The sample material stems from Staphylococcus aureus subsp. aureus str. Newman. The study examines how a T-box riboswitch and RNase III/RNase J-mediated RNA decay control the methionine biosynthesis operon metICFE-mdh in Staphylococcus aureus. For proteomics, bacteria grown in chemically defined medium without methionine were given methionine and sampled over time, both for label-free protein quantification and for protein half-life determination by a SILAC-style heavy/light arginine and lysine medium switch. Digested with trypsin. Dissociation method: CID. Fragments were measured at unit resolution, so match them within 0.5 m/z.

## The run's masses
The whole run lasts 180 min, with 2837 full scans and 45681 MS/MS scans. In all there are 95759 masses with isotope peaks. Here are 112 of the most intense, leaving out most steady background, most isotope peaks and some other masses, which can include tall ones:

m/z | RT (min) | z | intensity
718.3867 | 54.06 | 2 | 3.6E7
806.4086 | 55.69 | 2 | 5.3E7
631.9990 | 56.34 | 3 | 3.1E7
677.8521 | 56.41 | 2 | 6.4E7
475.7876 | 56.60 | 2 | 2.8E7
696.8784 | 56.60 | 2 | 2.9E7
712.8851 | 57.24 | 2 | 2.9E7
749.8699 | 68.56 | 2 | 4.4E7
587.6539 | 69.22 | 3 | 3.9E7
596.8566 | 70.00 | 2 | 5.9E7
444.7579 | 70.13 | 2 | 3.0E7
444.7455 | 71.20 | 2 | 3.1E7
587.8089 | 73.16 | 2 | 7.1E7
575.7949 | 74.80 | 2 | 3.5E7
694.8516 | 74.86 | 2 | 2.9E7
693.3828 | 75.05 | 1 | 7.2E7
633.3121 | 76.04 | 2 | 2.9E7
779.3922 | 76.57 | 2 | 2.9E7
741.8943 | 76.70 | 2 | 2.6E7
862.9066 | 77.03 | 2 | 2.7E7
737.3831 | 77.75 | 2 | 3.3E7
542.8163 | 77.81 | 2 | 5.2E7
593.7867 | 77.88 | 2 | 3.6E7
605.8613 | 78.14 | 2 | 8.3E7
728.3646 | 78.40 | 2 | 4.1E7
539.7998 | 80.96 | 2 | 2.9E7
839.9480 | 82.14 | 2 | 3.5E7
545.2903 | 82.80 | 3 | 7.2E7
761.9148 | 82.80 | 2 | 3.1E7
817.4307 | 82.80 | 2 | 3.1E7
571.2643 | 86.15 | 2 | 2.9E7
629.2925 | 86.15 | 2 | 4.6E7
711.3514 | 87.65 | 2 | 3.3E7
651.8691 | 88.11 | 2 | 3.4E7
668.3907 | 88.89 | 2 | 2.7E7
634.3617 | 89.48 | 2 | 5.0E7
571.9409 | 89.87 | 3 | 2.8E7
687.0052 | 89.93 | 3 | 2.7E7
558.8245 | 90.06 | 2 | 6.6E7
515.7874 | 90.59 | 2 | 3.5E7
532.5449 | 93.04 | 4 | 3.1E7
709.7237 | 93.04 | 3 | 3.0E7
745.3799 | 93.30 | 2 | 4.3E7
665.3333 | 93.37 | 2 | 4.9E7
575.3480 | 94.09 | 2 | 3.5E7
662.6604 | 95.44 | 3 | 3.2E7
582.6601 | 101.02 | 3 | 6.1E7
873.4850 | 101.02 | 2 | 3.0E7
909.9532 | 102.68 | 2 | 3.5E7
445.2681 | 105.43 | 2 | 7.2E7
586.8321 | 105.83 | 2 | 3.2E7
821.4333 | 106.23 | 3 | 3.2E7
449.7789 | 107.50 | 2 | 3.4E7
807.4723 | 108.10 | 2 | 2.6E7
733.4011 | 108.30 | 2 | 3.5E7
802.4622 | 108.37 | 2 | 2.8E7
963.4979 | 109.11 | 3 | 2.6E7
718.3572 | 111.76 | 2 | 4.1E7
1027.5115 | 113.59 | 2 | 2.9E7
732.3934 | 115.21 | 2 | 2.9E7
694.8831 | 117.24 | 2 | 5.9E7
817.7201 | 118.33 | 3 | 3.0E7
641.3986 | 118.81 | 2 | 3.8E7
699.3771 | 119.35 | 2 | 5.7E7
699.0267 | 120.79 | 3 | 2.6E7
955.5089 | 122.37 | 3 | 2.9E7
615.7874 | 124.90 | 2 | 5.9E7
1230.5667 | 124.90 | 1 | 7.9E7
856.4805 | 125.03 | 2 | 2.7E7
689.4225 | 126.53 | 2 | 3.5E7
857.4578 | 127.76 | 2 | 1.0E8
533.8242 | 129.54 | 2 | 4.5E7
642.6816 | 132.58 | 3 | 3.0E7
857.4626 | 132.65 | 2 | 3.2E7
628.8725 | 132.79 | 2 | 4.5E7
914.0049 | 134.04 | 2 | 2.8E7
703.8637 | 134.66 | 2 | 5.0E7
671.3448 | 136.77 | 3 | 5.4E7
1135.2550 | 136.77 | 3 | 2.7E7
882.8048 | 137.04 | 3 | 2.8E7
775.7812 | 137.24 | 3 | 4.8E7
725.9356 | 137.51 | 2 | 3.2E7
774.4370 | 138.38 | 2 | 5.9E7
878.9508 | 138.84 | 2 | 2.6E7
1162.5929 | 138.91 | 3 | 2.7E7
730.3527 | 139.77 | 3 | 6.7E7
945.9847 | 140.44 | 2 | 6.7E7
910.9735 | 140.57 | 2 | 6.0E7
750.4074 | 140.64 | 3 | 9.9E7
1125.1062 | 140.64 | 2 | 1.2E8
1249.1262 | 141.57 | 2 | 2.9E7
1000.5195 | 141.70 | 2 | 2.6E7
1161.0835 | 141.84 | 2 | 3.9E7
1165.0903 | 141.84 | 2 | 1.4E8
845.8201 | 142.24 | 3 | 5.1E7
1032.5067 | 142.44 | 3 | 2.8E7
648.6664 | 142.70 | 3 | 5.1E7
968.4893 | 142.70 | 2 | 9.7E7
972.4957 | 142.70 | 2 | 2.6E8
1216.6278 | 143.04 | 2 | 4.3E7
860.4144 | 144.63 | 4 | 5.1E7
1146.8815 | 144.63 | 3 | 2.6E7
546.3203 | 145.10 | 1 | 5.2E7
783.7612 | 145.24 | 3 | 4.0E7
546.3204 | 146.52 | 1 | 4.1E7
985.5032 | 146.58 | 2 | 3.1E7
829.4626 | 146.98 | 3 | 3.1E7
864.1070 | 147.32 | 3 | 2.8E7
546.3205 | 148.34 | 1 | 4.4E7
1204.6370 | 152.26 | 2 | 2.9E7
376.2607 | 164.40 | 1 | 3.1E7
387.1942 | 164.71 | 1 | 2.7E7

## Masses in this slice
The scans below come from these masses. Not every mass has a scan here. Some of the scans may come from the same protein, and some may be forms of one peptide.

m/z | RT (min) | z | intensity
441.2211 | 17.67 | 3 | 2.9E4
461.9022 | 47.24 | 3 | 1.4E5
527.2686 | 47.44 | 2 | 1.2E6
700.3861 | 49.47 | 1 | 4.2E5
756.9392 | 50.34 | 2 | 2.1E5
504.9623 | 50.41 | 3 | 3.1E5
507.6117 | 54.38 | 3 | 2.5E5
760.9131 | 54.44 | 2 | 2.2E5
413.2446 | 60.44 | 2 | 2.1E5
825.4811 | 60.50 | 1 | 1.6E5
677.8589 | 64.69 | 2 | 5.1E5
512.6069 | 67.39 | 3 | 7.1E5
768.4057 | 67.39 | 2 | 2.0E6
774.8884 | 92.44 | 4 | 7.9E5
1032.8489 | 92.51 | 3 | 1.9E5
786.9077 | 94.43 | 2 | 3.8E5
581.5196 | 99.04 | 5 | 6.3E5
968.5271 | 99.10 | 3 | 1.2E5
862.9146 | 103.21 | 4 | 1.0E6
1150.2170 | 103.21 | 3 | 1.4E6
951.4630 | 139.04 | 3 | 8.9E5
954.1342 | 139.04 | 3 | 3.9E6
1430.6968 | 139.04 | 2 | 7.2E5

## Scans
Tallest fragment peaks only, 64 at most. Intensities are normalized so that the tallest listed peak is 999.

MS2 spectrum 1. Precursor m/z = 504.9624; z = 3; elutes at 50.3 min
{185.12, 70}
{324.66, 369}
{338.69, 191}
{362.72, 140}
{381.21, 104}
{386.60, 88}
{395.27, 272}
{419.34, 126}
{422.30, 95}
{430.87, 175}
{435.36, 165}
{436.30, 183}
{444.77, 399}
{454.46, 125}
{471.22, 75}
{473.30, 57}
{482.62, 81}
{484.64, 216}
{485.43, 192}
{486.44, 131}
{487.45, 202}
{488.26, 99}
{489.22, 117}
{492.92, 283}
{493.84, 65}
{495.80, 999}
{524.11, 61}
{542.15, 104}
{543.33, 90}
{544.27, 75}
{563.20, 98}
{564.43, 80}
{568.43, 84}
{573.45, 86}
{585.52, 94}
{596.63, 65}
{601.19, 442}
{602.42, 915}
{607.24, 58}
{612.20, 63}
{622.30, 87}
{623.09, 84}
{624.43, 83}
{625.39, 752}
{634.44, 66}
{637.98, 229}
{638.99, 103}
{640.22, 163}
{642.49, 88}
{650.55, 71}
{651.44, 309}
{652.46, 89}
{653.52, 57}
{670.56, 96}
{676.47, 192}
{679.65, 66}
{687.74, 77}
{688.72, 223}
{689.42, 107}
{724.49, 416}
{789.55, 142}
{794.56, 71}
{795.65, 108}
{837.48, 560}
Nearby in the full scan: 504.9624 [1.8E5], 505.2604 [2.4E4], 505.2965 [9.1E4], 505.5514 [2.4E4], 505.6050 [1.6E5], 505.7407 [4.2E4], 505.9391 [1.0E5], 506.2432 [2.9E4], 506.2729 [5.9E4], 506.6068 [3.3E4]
Possible sequences:
* TK[+8.0142]NNPILVGEAGVGK[+8.0142] (prob. 99%)
Protein: ATP-dependent Clp protease ATP-binding subunit ClpL (clpL, Q99R88)
Peak annotations:
625.39 y7+
837.48 y9+
724.49 y8+
444.77 b8++
651.44 b13++
395.27 b7++
676.47 b6+
789.55 b7+
362.72 y8++
419.34 y9++
422.30 y5-NH3+
642.49 b13-H2O++
573.45 b11++
568.43 y6+
473.30 b9++

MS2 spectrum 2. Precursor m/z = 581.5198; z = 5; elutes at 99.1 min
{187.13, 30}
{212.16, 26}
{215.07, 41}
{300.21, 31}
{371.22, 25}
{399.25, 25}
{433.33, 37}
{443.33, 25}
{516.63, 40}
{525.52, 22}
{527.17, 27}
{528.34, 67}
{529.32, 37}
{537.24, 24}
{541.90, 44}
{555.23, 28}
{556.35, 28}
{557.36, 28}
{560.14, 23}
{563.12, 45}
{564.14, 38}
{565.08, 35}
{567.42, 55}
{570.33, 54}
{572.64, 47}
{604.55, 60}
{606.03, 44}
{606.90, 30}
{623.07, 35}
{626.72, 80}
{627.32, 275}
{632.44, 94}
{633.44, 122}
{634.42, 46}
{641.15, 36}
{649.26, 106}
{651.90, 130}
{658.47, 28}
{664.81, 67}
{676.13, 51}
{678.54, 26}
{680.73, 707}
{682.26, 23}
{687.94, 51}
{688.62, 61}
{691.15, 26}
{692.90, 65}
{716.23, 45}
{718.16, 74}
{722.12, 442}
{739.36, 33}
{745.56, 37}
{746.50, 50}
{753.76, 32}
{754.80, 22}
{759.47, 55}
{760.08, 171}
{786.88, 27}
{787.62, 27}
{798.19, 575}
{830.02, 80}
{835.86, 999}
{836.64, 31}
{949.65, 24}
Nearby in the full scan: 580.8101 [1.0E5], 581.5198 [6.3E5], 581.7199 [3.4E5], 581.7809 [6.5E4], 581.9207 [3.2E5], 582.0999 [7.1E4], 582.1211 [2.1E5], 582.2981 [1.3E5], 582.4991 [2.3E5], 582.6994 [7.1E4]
Possible sequences:
* AIDVLDITAAHLSAQSPAVDK[+8.0142]VETEK[+8.0142]R[+10.0083] (prob. 99%)
Protein: ATP-dependent Clp protease ATP-binding subunit ClpL (clpL, Q99R88)
Peak annotations:
835.86 y15++ or y23+++
680.73 y5+
798.19 y22+++
722.12 y20+++
627.32 b6+
760.08 y21+++
651.90 b13-H2O++
649.26 y11++
830.02 y23-H2O+++
300.21 b3+
399.25 b4+

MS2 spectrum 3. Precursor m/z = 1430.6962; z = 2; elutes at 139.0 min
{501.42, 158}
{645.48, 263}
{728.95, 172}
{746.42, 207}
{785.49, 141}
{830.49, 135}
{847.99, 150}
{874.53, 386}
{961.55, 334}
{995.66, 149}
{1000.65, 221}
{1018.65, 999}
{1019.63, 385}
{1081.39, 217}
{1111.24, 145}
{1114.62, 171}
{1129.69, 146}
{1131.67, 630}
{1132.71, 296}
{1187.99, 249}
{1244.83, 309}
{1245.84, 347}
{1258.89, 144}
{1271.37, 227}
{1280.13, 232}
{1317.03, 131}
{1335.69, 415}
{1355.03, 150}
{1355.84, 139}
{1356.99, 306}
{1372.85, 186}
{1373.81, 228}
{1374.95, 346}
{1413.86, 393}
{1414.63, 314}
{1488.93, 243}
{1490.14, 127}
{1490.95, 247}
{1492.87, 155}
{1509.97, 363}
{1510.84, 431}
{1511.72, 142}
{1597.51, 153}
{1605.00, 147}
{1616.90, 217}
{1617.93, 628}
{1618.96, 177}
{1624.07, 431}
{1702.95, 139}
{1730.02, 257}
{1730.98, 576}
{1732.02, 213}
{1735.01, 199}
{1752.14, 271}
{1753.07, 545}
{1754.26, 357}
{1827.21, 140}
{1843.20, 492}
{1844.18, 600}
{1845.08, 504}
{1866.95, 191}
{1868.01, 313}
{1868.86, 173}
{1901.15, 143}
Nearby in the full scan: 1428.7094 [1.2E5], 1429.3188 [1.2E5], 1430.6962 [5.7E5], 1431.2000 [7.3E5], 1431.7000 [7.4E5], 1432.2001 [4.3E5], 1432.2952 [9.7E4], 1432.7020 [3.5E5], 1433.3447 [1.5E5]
Possible sequences:
* SSQNAVLFFDEIHQIIGSGATGSDSGSK[+8.0142] (prob. 99%)
Protein: ATP-dependent Clp protease ATP-binding subunit ClpL (clpL, Q99R88)
Peak annotations:
1018.65 y12+
1131.67 y13+
1844.18 b16+ isotope
1843.20 b16+
874.53 y10+
1019.63 y12+ isotope
1509.97 y16+
961.55 y11+
1244.83 y14+
1132.71 y13+ isotope
1752.14 y18+
645.48 y7+
1730.02 b15+
1488.93 b13+
1280.13 y25++
1000.65 y12-H2O+
1081.39 y21++
1616.90 b14+
746.42 y8+
1735.01 y18-NH3+
1866.95 y19+
1372.85 y15+
1114.62 y13-NH3+
501.42 y5+
1492.87 y16-NH3+
1605.00 y17-H2O+
830.49 b8-NH3+

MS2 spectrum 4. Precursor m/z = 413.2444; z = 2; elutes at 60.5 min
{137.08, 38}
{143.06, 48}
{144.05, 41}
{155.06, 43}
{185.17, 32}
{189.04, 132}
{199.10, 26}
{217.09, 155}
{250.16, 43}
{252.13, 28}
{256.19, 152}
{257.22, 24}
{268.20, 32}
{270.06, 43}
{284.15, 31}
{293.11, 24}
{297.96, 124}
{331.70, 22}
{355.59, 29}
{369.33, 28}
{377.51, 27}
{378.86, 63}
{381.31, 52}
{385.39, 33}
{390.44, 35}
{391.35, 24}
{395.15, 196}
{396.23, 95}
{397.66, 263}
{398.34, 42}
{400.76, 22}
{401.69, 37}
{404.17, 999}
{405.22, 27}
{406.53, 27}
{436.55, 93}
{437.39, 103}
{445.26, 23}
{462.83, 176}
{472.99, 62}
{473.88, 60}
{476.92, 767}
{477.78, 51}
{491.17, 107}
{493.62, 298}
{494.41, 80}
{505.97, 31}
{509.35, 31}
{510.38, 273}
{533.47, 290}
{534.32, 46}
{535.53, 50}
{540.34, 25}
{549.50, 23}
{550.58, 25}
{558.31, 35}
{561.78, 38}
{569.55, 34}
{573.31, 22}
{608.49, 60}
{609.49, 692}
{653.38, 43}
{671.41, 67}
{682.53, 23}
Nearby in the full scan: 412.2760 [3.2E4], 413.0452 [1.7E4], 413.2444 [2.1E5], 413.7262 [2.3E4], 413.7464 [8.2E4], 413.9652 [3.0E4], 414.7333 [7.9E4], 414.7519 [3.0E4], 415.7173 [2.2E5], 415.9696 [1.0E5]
Possible sequences:
* DTVEILK[+8.0142] (prob. 99%)
Protein: ATP-dependent Clp protease ATP-binding subunit ClpL (clpL, Q99R88)
Peak annotations:
404.17 prec-H2O++
609.49 y5+
510.38 y4+
217.09 b2+
189.04 a2+
671.41 b6+
381.31 y3+
653.38 b6-H2O+
558.31 b5+
268.20 y2+
199.10 b2-H2O+
540.34 b5-H2O+
445.26 b4+

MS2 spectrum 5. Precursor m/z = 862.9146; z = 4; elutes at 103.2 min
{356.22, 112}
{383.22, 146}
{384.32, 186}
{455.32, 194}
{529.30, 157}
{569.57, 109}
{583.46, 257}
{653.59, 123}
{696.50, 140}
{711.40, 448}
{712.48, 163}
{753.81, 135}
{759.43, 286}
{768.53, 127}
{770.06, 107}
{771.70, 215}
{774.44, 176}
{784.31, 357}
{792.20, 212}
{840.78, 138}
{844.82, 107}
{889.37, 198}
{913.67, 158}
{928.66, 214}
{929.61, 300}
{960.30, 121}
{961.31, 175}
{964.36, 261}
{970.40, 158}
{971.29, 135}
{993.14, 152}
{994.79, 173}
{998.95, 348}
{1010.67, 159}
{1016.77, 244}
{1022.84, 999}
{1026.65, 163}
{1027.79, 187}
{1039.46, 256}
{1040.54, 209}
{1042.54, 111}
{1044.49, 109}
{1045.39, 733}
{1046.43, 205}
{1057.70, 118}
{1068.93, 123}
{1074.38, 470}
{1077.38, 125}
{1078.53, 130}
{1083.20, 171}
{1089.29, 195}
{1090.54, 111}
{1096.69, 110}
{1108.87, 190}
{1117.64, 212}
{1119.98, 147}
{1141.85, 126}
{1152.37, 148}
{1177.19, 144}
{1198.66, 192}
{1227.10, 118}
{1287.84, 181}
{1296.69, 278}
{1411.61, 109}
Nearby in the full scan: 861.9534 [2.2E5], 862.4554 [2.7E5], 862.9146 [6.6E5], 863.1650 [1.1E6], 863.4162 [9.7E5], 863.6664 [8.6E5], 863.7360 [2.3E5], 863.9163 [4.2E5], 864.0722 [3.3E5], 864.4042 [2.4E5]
Possible sequences:
* EVSPEELAQLTQQGGNHSAEQSAQAFQQAAQR[+10.0083] (prob. 90%)
Protein: a variant or close relative of ATP-dependent Clp protease ATP-binding subunit ClpL (clpL, Q99R88)
Peak annotations:
1045.39 y29+++
1074.38 y30+++
711.40 y6+
784.31 b7+
998.95 y19++
929.61 y8+
583.46 y5+
1117.64 b21++ or y21-H2O++
889.37 y25+++
455.32 y4+
1198.66 y11-NH3+
384.32 y3+
712.48 y6+ isotope
529.30 y9++
1177.19 y22++
1078.53 b10-H2O+
1057.70 y9+
356.22 y6++
1096.69 b10+

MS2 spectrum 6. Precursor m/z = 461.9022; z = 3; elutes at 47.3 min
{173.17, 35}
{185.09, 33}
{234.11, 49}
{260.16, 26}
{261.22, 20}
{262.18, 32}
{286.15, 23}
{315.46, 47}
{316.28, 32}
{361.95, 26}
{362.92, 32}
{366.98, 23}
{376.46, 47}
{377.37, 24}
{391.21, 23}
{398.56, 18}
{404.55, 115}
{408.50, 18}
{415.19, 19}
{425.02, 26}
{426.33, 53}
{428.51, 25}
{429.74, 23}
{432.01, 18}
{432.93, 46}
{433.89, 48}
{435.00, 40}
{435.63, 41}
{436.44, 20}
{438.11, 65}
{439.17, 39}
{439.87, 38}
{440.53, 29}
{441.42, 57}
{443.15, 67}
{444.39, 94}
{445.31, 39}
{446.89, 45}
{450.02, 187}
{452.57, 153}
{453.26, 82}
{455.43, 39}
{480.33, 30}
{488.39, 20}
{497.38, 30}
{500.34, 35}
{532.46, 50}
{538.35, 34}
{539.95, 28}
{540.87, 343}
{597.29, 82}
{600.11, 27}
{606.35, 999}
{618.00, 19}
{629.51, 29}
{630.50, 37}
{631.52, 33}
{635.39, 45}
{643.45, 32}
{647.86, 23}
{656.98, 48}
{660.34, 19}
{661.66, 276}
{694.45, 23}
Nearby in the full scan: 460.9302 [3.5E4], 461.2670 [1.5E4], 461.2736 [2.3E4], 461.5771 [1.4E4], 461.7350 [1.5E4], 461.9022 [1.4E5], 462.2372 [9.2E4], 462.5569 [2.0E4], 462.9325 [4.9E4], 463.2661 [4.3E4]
Possible sequences:
* ATMSENHLTLTR[+10.0083] (prob. 99%)
Protein: N-acetyltransferase family protein (NWMN_2596, A0A0H3KAT2)
Peak annotations:
606.35 y10++
540.87 y9++
404.55 y10+++
597.29 y10-H2O++
500.34 y4+
173.17 b2+
185.09 y1+
391.21 b4+

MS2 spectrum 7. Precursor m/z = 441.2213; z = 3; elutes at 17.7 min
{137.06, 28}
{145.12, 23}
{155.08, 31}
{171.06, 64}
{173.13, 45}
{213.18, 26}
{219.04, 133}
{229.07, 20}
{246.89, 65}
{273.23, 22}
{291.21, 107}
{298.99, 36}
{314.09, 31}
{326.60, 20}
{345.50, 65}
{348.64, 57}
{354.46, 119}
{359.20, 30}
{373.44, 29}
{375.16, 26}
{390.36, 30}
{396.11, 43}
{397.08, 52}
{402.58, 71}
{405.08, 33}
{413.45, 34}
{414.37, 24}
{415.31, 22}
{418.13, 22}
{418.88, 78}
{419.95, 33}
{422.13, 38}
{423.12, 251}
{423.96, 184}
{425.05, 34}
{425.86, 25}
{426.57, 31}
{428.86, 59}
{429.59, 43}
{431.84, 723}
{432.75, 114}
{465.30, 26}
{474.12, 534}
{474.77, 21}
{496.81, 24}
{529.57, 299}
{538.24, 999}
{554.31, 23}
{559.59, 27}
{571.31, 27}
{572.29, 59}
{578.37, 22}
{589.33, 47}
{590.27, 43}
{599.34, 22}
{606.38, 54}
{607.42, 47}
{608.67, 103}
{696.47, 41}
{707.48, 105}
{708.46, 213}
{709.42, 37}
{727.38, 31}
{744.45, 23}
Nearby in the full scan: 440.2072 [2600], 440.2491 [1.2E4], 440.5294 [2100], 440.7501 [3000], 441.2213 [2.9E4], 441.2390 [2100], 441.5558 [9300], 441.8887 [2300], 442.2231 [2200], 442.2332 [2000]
Possible sequences:
* DMQGSNQVGNK[+8.0142]K[+8.0142] (prob. 99%)
Protein: ATP-dependent Clp protease ATP-binding subunit ClpL (clpL, Q99R88)
Peak annotations:
538.24 y10++
431.84 b4+
474.12 y9++
529.57 y10-H2O++ or y10-NH3++
219.04 a2+
432.75 b4+ isotope
291.21 y2+
246.89 b2+
405.08 y3+
155.08 y1+
229.07 b2-H2O+

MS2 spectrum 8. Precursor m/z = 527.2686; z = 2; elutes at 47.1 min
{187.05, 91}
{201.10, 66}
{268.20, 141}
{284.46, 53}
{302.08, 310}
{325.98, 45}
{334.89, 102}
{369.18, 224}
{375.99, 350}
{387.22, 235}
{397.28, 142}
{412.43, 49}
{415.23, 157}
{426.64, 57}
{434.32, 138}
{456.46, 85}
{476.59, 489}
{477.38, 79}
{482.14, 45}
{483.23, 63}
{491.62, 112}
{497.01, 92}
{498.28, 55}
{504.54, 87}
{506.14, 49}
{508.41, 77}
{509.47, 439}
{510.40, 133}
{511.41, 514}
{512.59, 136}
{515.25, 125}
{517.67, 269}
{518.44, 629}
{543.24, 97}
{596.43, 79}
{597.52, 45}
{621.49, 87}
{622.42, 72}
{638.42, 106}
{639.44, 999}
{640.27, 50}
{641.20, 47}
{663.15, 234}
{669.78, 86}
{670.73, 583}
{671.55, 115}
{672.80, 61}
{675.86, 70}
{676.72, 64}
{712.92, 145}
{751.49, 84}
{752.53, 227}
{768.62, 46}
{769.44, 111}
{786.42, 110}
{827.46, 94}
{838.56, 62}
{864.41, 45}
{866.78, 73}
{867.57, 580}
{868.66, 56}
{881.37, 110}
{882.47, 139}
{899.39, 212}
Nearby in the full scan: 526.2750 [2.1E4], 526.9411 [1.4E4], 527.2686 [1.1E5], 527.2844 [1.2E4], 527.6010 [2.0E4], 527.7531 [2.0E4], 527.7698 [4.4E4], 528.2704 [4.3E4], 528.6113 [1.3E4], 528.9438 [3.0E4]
Possible sequences:
* ADDIQNEIK[+8.0142] (prob. 99%)
Protein: ATP-dependent Clp protease ATP-binding subunit ClpL (clpL, Q99R88)
Peak annotations:
639.44 y5+
518.44 prec-H2O++
867.57 y7+
511.41 y4+
302.08 b3+
752.53 y6+
899.39 b8+
415.23 b4+
397.28 y3+
268.20 y2+
882.47 b8-NH3+
434.32 y7++
512.59 y4+ isotope
769.44 b7-NH3+
786.42 b7+
881.37 b8-H2O+
543.24 b5+
187.05 b2+
868.66 y7+ isotope

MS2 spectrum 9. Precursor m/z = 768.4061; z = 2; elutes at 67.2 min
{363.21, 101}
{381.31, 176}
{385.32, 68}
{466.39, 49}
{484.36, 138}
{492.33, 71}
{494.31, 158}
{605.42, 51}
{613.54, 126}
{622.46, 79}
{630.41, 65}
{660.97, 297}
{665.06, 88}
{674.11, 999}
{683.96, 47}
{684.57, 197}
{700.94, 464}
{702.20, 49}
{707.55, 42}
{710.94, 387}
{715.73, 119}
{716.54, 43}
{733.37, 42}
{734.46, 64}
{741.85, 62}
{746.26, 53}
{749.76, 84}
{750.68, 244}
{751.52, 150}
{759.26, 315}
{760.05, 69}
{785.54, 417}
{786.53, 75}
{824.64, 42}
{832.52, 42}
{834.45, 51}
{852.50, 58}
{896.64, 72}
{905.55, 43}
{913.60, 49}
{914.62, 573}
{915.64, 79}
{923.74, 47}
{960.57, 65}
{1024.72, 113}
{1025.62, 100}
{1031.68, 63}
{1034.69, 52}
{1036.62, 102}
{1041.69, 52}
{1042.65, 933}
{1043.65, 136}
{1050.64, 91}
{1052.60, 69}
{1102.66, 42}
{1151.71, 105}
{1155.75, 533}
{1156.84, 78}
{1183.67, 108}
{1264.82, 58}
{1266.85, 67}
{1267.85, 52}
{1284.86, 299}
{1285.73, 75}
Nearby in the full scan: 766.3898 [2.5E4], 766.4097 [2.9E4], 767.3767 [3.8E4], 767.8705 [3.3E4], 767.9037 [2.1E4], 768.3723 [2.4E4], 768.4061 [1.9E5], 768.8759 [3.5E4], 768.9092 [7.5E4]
Possible sequences:
* DK[+8.0142]EIQETAEVLSR[+10.0083] (prob. 99%)
Protein: ATP-dependent Clp protease ATP-binding subunit ClpL (clpL, Q99R88)
Peak annotations:
1042.65 y9+
914.62 y8+
1155.75 y10+
785.54 y7+
710.94 y12++
759.26 prec-H2O++
1284.86 y11+
684.57 y6+
381.31 b3+
494.31 b4+
751.52 b6+
484.36 y4+
1043.65 y9+ isotope
613.54 y5+
1024.72 y9-H2O+ or a9+
1151.71 b10+
363.21 b3-H2O+
622.46 b5+
915.64 y8+ isotope
1156.84 y10+ isotope
786.53 y7+ isotope
1285.73 y11+ isotope
896.64 y8-H2O+
1052.60 b9+
385.32 y3+
1266.85 y11-H2O+
734.46 b6-NH3+
852.50 b7+
1264.82 b11+
1034.69 b9-H2O+
834.45 b7-H2O+
605.42 b5-NH3+
905.55 b8-H2O+
824.64 a7+

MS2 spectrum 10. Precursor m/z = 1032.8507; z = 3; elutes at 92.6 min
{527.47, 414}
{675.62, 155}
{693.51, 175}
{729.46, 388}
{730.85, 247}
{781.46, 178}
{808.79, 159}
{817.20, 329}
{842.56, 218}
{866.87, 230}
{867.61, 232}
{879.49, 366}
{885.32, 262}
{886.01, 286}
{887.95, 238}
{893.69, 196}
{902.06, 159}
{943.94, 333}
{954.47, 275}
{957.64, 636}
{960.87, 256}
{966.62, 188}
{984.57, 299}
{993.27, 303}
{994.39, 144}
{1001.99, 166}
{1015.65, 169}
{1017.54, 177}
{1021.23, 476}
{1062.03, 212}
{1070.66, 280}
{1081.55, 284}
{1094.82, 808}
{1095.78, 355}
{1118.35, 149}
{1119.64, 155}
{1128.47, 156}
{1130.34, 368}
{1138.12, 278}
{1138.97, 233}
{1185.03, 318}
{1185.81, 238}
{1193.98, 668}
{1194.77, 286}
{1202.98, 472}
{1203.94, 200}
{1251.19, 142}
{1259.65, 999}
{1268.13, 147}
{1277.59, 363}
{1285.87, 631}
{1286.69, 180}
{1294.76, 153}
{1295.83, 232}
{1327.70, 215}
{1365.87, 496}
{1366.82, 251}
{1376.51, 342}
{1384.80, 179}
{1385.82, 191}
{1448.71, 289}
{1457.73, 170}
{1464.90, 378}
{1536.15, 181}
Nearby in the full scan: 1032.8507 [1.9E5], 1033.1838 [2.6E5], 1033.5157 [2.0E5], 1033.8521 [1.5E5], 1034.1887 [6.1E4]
Possible sequences:
* SLQDK[+8.0142]LENSNGEHTAVATVHDISDTIQR[+10.0083] (prob. 99%)
Protein: ATP-dependent Clp protease ATP-binding subunit ClpL (clpL, Q99R88)
Peak annotations:
1094.82 y9+
957.64 y8+
1285.87 b24++
1365.87 y12+
1202.98 y22++
527.47 y4+
729.46 y6+
1464.90 y13+
1095.78 y9+ isotope
817.20 b15++
1185.03 b22++
993.27 b19-H2O++
1070.66 b20++
1138.12 y21++
1366.82 y12+ isotope
887.95 y16++
1295.83 a12+
866.87 b16++
842.56 y7+
966.62 y26+++
1384.80 y25++
781.46 b14++
693.51 b6+
902.06 b17++
1128.47 b21++
675.62 b6-H2O+
1294.76 y11+

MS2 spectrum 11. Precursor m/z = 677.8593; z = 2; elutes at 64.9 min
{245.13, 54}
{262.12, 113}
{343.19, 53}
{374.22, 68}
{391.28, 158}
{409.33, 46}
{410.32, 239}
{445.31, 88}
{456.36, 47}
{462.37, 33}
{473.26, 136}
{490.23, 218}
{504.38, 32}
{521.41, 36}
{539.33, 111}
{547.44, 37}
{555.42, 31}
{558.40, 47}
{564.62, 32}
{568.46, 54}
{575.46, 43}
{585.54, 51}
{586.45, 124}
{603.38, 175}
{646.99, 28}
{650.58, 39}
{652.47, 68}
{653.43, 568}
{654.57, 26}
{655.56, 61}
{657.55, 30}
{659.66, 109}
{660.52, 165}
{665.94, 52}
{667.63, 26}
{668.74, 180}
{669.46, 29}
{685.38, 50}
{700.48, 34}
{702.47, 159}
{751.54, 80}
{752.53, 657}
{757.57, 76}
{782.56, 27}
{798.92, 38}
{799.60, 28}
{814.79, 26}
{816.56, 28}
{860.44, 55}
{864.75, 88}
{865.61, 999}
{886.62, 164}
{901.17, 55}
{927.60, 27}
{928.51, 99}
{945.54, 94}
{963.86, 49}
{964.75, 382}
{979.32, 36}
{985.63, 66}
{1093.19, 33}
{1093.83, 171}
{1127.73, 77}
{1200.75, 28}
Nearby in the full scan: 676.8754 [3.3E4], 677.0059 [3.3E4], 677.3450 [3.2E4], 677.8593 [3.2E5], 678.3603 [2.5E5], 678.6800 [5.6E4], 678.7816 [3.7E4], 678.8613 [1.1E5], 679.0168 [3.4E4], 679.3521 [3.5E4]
Possible sequences:
* FNEVLVNEPSAK[+8.0142] (prob. 99%)
Protein: ATP-dependent Clp protease ATP-binding subunit ClpL (clpL, Q99R88)
Peak annotations:
865.61 y8+
752.53 y7+
653.43 y6+
964.75 y9+
410.32 y4+
490.23 b4+
668.74 prec-H2O++
603.38 b5+
1093.83 y10+
702.47 b6+
391.28 b3+
473.26 b4-NH3+
586.45 b5-NH3+
262.12 b2+
539.33 y5+
928.51 b8-NH3+
945.54 b8+
374.22 b3-NH3+
245.13 b2-NH3+
685.38 b6-NH3+
575.46 a5+
547.44 y10++
521.41 y5-H2O+
462.37 a4+
816.56 b7+
1200.75 b11+
927.60 b8-H2O+
654.57 y6+ isotope

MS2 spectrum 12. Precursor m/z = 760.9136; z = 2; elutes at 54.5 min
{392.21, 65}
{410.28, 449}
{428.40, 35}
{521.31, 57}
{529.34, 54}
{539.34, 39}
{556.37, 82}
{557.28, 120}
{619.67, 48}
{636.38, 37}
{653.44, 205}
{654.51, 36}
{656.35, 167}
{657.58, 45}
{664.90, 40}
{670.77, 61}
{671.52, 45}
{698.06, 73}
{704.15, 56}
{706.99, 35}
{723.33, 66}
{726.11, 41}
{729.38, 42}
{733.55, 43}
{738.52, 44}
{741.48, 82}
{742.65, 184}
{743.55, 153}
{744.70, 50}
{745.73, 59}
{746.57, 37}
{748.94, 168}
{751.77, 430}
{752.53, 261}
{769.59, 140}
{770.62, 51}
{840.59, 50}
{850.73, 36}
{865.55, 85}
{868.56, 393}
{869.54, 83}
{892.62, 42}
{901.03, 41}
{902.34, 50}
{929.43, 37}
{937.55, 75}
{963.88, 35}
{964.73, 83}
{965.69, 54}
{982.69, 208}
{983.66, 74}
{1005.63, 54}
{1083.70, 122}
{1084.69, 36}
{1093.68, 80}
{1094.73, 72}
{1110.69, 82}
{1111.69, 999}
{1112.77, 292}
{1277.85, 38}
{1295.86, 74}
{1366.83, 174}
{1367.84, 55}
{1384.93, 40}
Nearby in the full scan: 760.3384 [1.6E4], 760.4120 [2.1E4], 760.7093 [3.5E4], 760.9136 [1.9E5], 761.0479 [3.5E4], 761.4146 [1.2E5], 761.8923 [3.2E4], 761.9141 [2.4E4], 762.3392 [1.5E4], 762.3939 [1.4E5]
Against scan 11, the neutral mass is about 166.11 Da heavier. The peaks in common include that scan's y6+, y8+, y9+ and y10+. Moved by the same mass: scan 11's b2+ to 428.40 (b3+ here), b3+ to 557.28 (b4+ here), b4+ to 656.35 (b5+ here), b5+ to 769.59 (b6+ here), b6+ to 868.56 (b7+ here).
Possible sequences:
* R[+10.0083]FNEVLVNEPSAK[+8.0142] (prob. 99%)
Protein: ATP-dependent Clp protease ATP-binding subunit ClpL (clpL, Q99R88)
Peak annotations:
1111.69 b9+
410.28 y4+ or b3-H2O+
751.77 prec-H2O++
868.56 b7+
1112.77 b9+ isotope
982.69 b8+
653.44 y6+
1366.83 b12+
656.35 b5+
769.59 b6+
1083.70 a9+
557.28 b4+
865.55 y8+
869.54 b7+ isotope
964.73 y9+
556.37 b9++
741.48 a6+
1093.68 y10+
1295.86 b11+
983.66 b8+ isotope
521.31 y5-H2O+
1367.84 b12+ isotope
529.34 a4+
770.62 b6+ isotope
840.59 a7+
1277.85 b11-H2O+
636.38 y6-NH3+
850.73 b7-H2O+
654.51 y6+ isotope
428.40 b3+

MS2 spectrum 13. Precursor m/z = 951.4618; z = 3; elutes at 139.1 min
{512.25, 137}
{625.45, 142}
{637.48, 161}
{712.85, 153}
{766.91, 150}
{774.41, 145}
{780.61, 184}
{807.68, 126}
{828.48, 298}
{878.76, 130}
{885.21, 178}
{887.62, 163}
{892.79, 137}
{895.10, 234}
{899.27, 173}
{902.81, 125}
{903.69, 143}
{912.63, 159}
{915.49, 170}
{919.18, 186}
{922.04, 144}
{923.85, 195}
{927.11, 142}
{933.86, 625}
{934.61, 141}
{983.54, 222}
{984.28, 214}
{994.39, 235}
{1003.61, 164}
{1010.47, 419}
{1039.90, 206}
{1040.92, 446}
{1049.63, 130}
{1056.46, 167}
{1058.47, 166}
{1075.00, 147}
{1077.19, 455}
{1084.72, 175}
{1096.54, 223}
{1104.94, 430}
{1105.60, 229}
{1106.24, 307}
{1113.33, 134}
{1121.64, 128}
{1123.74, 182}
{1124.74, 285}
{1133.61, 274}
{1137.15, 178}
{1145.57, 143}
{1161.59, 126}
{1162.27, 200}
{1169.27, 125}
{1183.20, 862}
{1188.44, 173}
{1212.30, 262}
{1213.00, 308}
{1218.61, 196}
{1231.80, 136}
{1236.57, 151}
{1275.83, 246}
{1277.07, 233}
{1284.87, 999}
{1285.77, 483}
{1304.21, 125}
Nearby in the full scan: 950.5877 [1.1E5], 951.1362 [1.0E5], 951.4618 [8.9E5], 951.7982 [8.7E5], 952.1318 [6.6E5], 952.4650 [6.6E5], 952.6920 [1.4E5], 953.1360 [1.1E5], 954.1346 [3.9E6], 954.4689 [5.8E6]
Compared with scan 3, this peptide measures about 8.01 Da lighter. Shifted by that mass, divided by the ion's charge: that scan's y12+ to 1010.47, y14+ to 1236.57, y21++ to 1077.19, y25++ to 1275.83.
Possible sequences:
* SSQNAVLFFDEIHQIIGSGATGSDSGSK (prob. 99%)
Protein: ATP-dependent Clp protease ATP-binding subunit ClpL (clpL, Q99R88)
Peak annotations:
1183.20 y23++
1077.19 y21++
1010.47 y12+
1133.61 y22++
1275.83 y25++
1218.61 y24++ or y14-H2O+
1137.15 b22++
1003.61 y20++
1236.57 y14+
922.04 b16++

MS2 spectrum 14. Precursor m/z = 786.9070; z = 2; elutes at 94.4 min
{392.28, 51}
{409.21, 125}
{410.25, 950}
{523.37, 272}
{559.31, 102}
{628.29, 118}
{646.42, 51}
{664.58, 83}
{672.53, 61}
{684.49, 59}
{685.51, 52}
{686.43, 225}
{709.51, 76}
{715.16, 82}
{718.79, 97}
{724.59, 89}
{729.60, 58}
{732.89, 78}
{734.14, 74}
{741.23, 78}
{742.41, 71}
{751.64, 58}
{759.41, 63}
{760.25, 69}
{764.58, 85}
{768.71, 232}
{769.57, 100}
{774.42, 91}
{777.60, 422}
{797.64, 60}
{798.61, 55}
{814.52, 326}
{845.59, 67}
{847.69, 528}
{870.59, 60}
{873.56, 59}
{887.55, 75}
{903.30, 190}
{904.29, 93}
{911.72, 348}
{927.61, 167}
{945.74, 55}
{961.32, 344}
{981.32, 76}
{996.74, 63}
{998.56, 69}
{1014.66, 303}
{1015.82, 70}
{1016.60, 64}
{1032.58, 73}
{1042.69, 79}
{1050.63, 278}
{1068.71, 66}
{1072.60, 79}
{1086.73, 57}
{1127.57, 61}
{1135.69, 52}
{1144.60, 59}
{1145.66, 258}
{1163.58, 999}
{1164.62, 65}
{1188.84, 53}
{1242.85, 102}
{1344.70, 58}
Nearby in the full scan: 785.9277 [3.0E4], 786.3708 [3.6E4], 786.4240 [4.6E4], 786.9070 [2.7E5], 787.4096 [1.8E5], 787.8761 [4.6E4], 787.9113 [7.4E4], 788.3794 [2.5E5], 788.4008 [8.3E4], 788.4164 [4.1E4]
Possible sequences:
* AC[+57.0215]VDLSIQYIPQR[+10.0083] (prob. 99%)
Protein: ATP-dependent Clp protease ATP-binding subunit ClpL (clpL, Q99R88)
Peak annotations:
1163.58 b10+
410.25 y3+
777.60 prec-H2O++
814.52 y6+
1014.66 y8+
1050.63 b9+
523.37 y4+
1145.66 b10-H2O+
686.43 y5+
927.61 y7+
628.29 b6-H2O+
559.31 b5+
1242.85 y10+
887.55 b8+
1032.58 b9-H2O+
1015.82 y8+ isotope
1164.62 b10+ isotope
759.41 b7+
870.59 b8-NH3+
751.64 y12++
1135.69 a10+
646.42 b6+
392.28 y3-H2O+

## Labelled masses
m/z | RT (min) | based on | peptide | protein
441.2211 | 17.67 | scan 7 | DMQGSNQVGNK[+8.0142]K[+8.0142] | clpL
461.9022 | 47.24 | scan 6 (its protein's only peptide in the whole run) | ATMSENHLTLTR[+10.0083] | N-acetyltransferase family protein (A0A0H3KAT2) (rests on one peptide)
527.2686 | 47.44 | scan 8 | ADDIQNEIK[+8.0142] | clpL
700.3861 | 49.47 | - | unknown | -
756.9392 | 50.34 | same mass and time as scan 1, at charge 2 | TK[+8.0142]NNPILVGEAGVGK[+8.0142] | clpL
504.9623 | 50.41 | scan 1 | TK[+8.0142]NNPILVGEAGVGK[+8.0142] | clpL
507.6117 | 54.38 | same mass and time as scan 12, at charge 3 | R[+10.0083]FNEVLVNEPSAK[+8.0142] | clpL
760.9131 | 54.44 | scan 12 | R[+10.0083]FNEVLVNEPSAK[+8.0142] | clpL
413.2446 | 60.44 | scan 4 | DTVEILK[+8.0142] | clpL
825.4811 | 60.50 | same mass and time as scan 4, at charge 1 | DTVEILK[+8.0142] | clpL
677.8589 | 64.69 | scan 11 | FNEVLVNEPSAK[+8.0142] | clpL
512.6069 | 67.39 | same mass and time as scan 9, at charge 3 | DK[+8.0142]EIQETAEVLSR[+10.0083] | clpL
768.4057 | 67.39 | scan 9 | DK[+8.0142]EIQETAEVLSR[+10.0083] | clpL
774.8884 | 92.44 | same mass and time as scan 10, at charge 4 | SLQDK[+8.0142]LENSNGEHTAVATVHDISDTIQR[+10.0083] | clpL
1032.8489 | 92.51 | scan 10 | SLQDK[+8.0142]LENSNGEHTAVATVHDISDTIQR[+10.0083] | clpL
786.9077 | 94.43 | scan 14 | AC[+57.0215]VDLSIQYIPQR[+10.0083] | clpL
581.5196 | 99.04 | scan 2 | AIDVLDITAAHLSAQSPAVDK[+8.0142]VETEK[+8.0142]R[+10.0083] | clpL
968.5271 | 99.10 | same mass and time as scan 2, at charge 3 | AIDVLDITAAHLSAQSPAVDK[+8.0142]VETEK[+8.0142]R[+10.0083] | clpL
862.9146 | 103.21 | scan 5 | EVSPEELAQLTQQGGNHSAEQSAQAFQQAAQR[+10.0083] | a variant or close relative of clpL
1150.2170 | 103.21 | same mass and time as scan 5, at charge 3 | EVSPEELAQLTQQGGNHSAEQSAQAFQQAAQR[+10.0083] | a variant or close relative of clpL
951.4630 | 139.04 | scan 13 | SSQNAVLFFDEIHQIIGSGATGSDSGSK | clpL
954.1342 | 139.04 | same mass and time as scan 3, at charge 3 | SSQNAVLFFDEIHQIIGSGATGSDSGSK[+8.0142] | clpL
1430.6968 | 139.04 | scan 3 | SSQNAVLFFDEIHQIIGSGATGSDSGSK[+8.0142] | clpL

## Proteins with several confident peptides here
- Scans 1, 2, 3, 4, 5, 7, 8, 9, 10, 11, 12, 13 and 14: 12 peptides of ATP-dependent Clp protease ATP-binding subunit ClpL (clpL, Q99R88) or of its close relatives.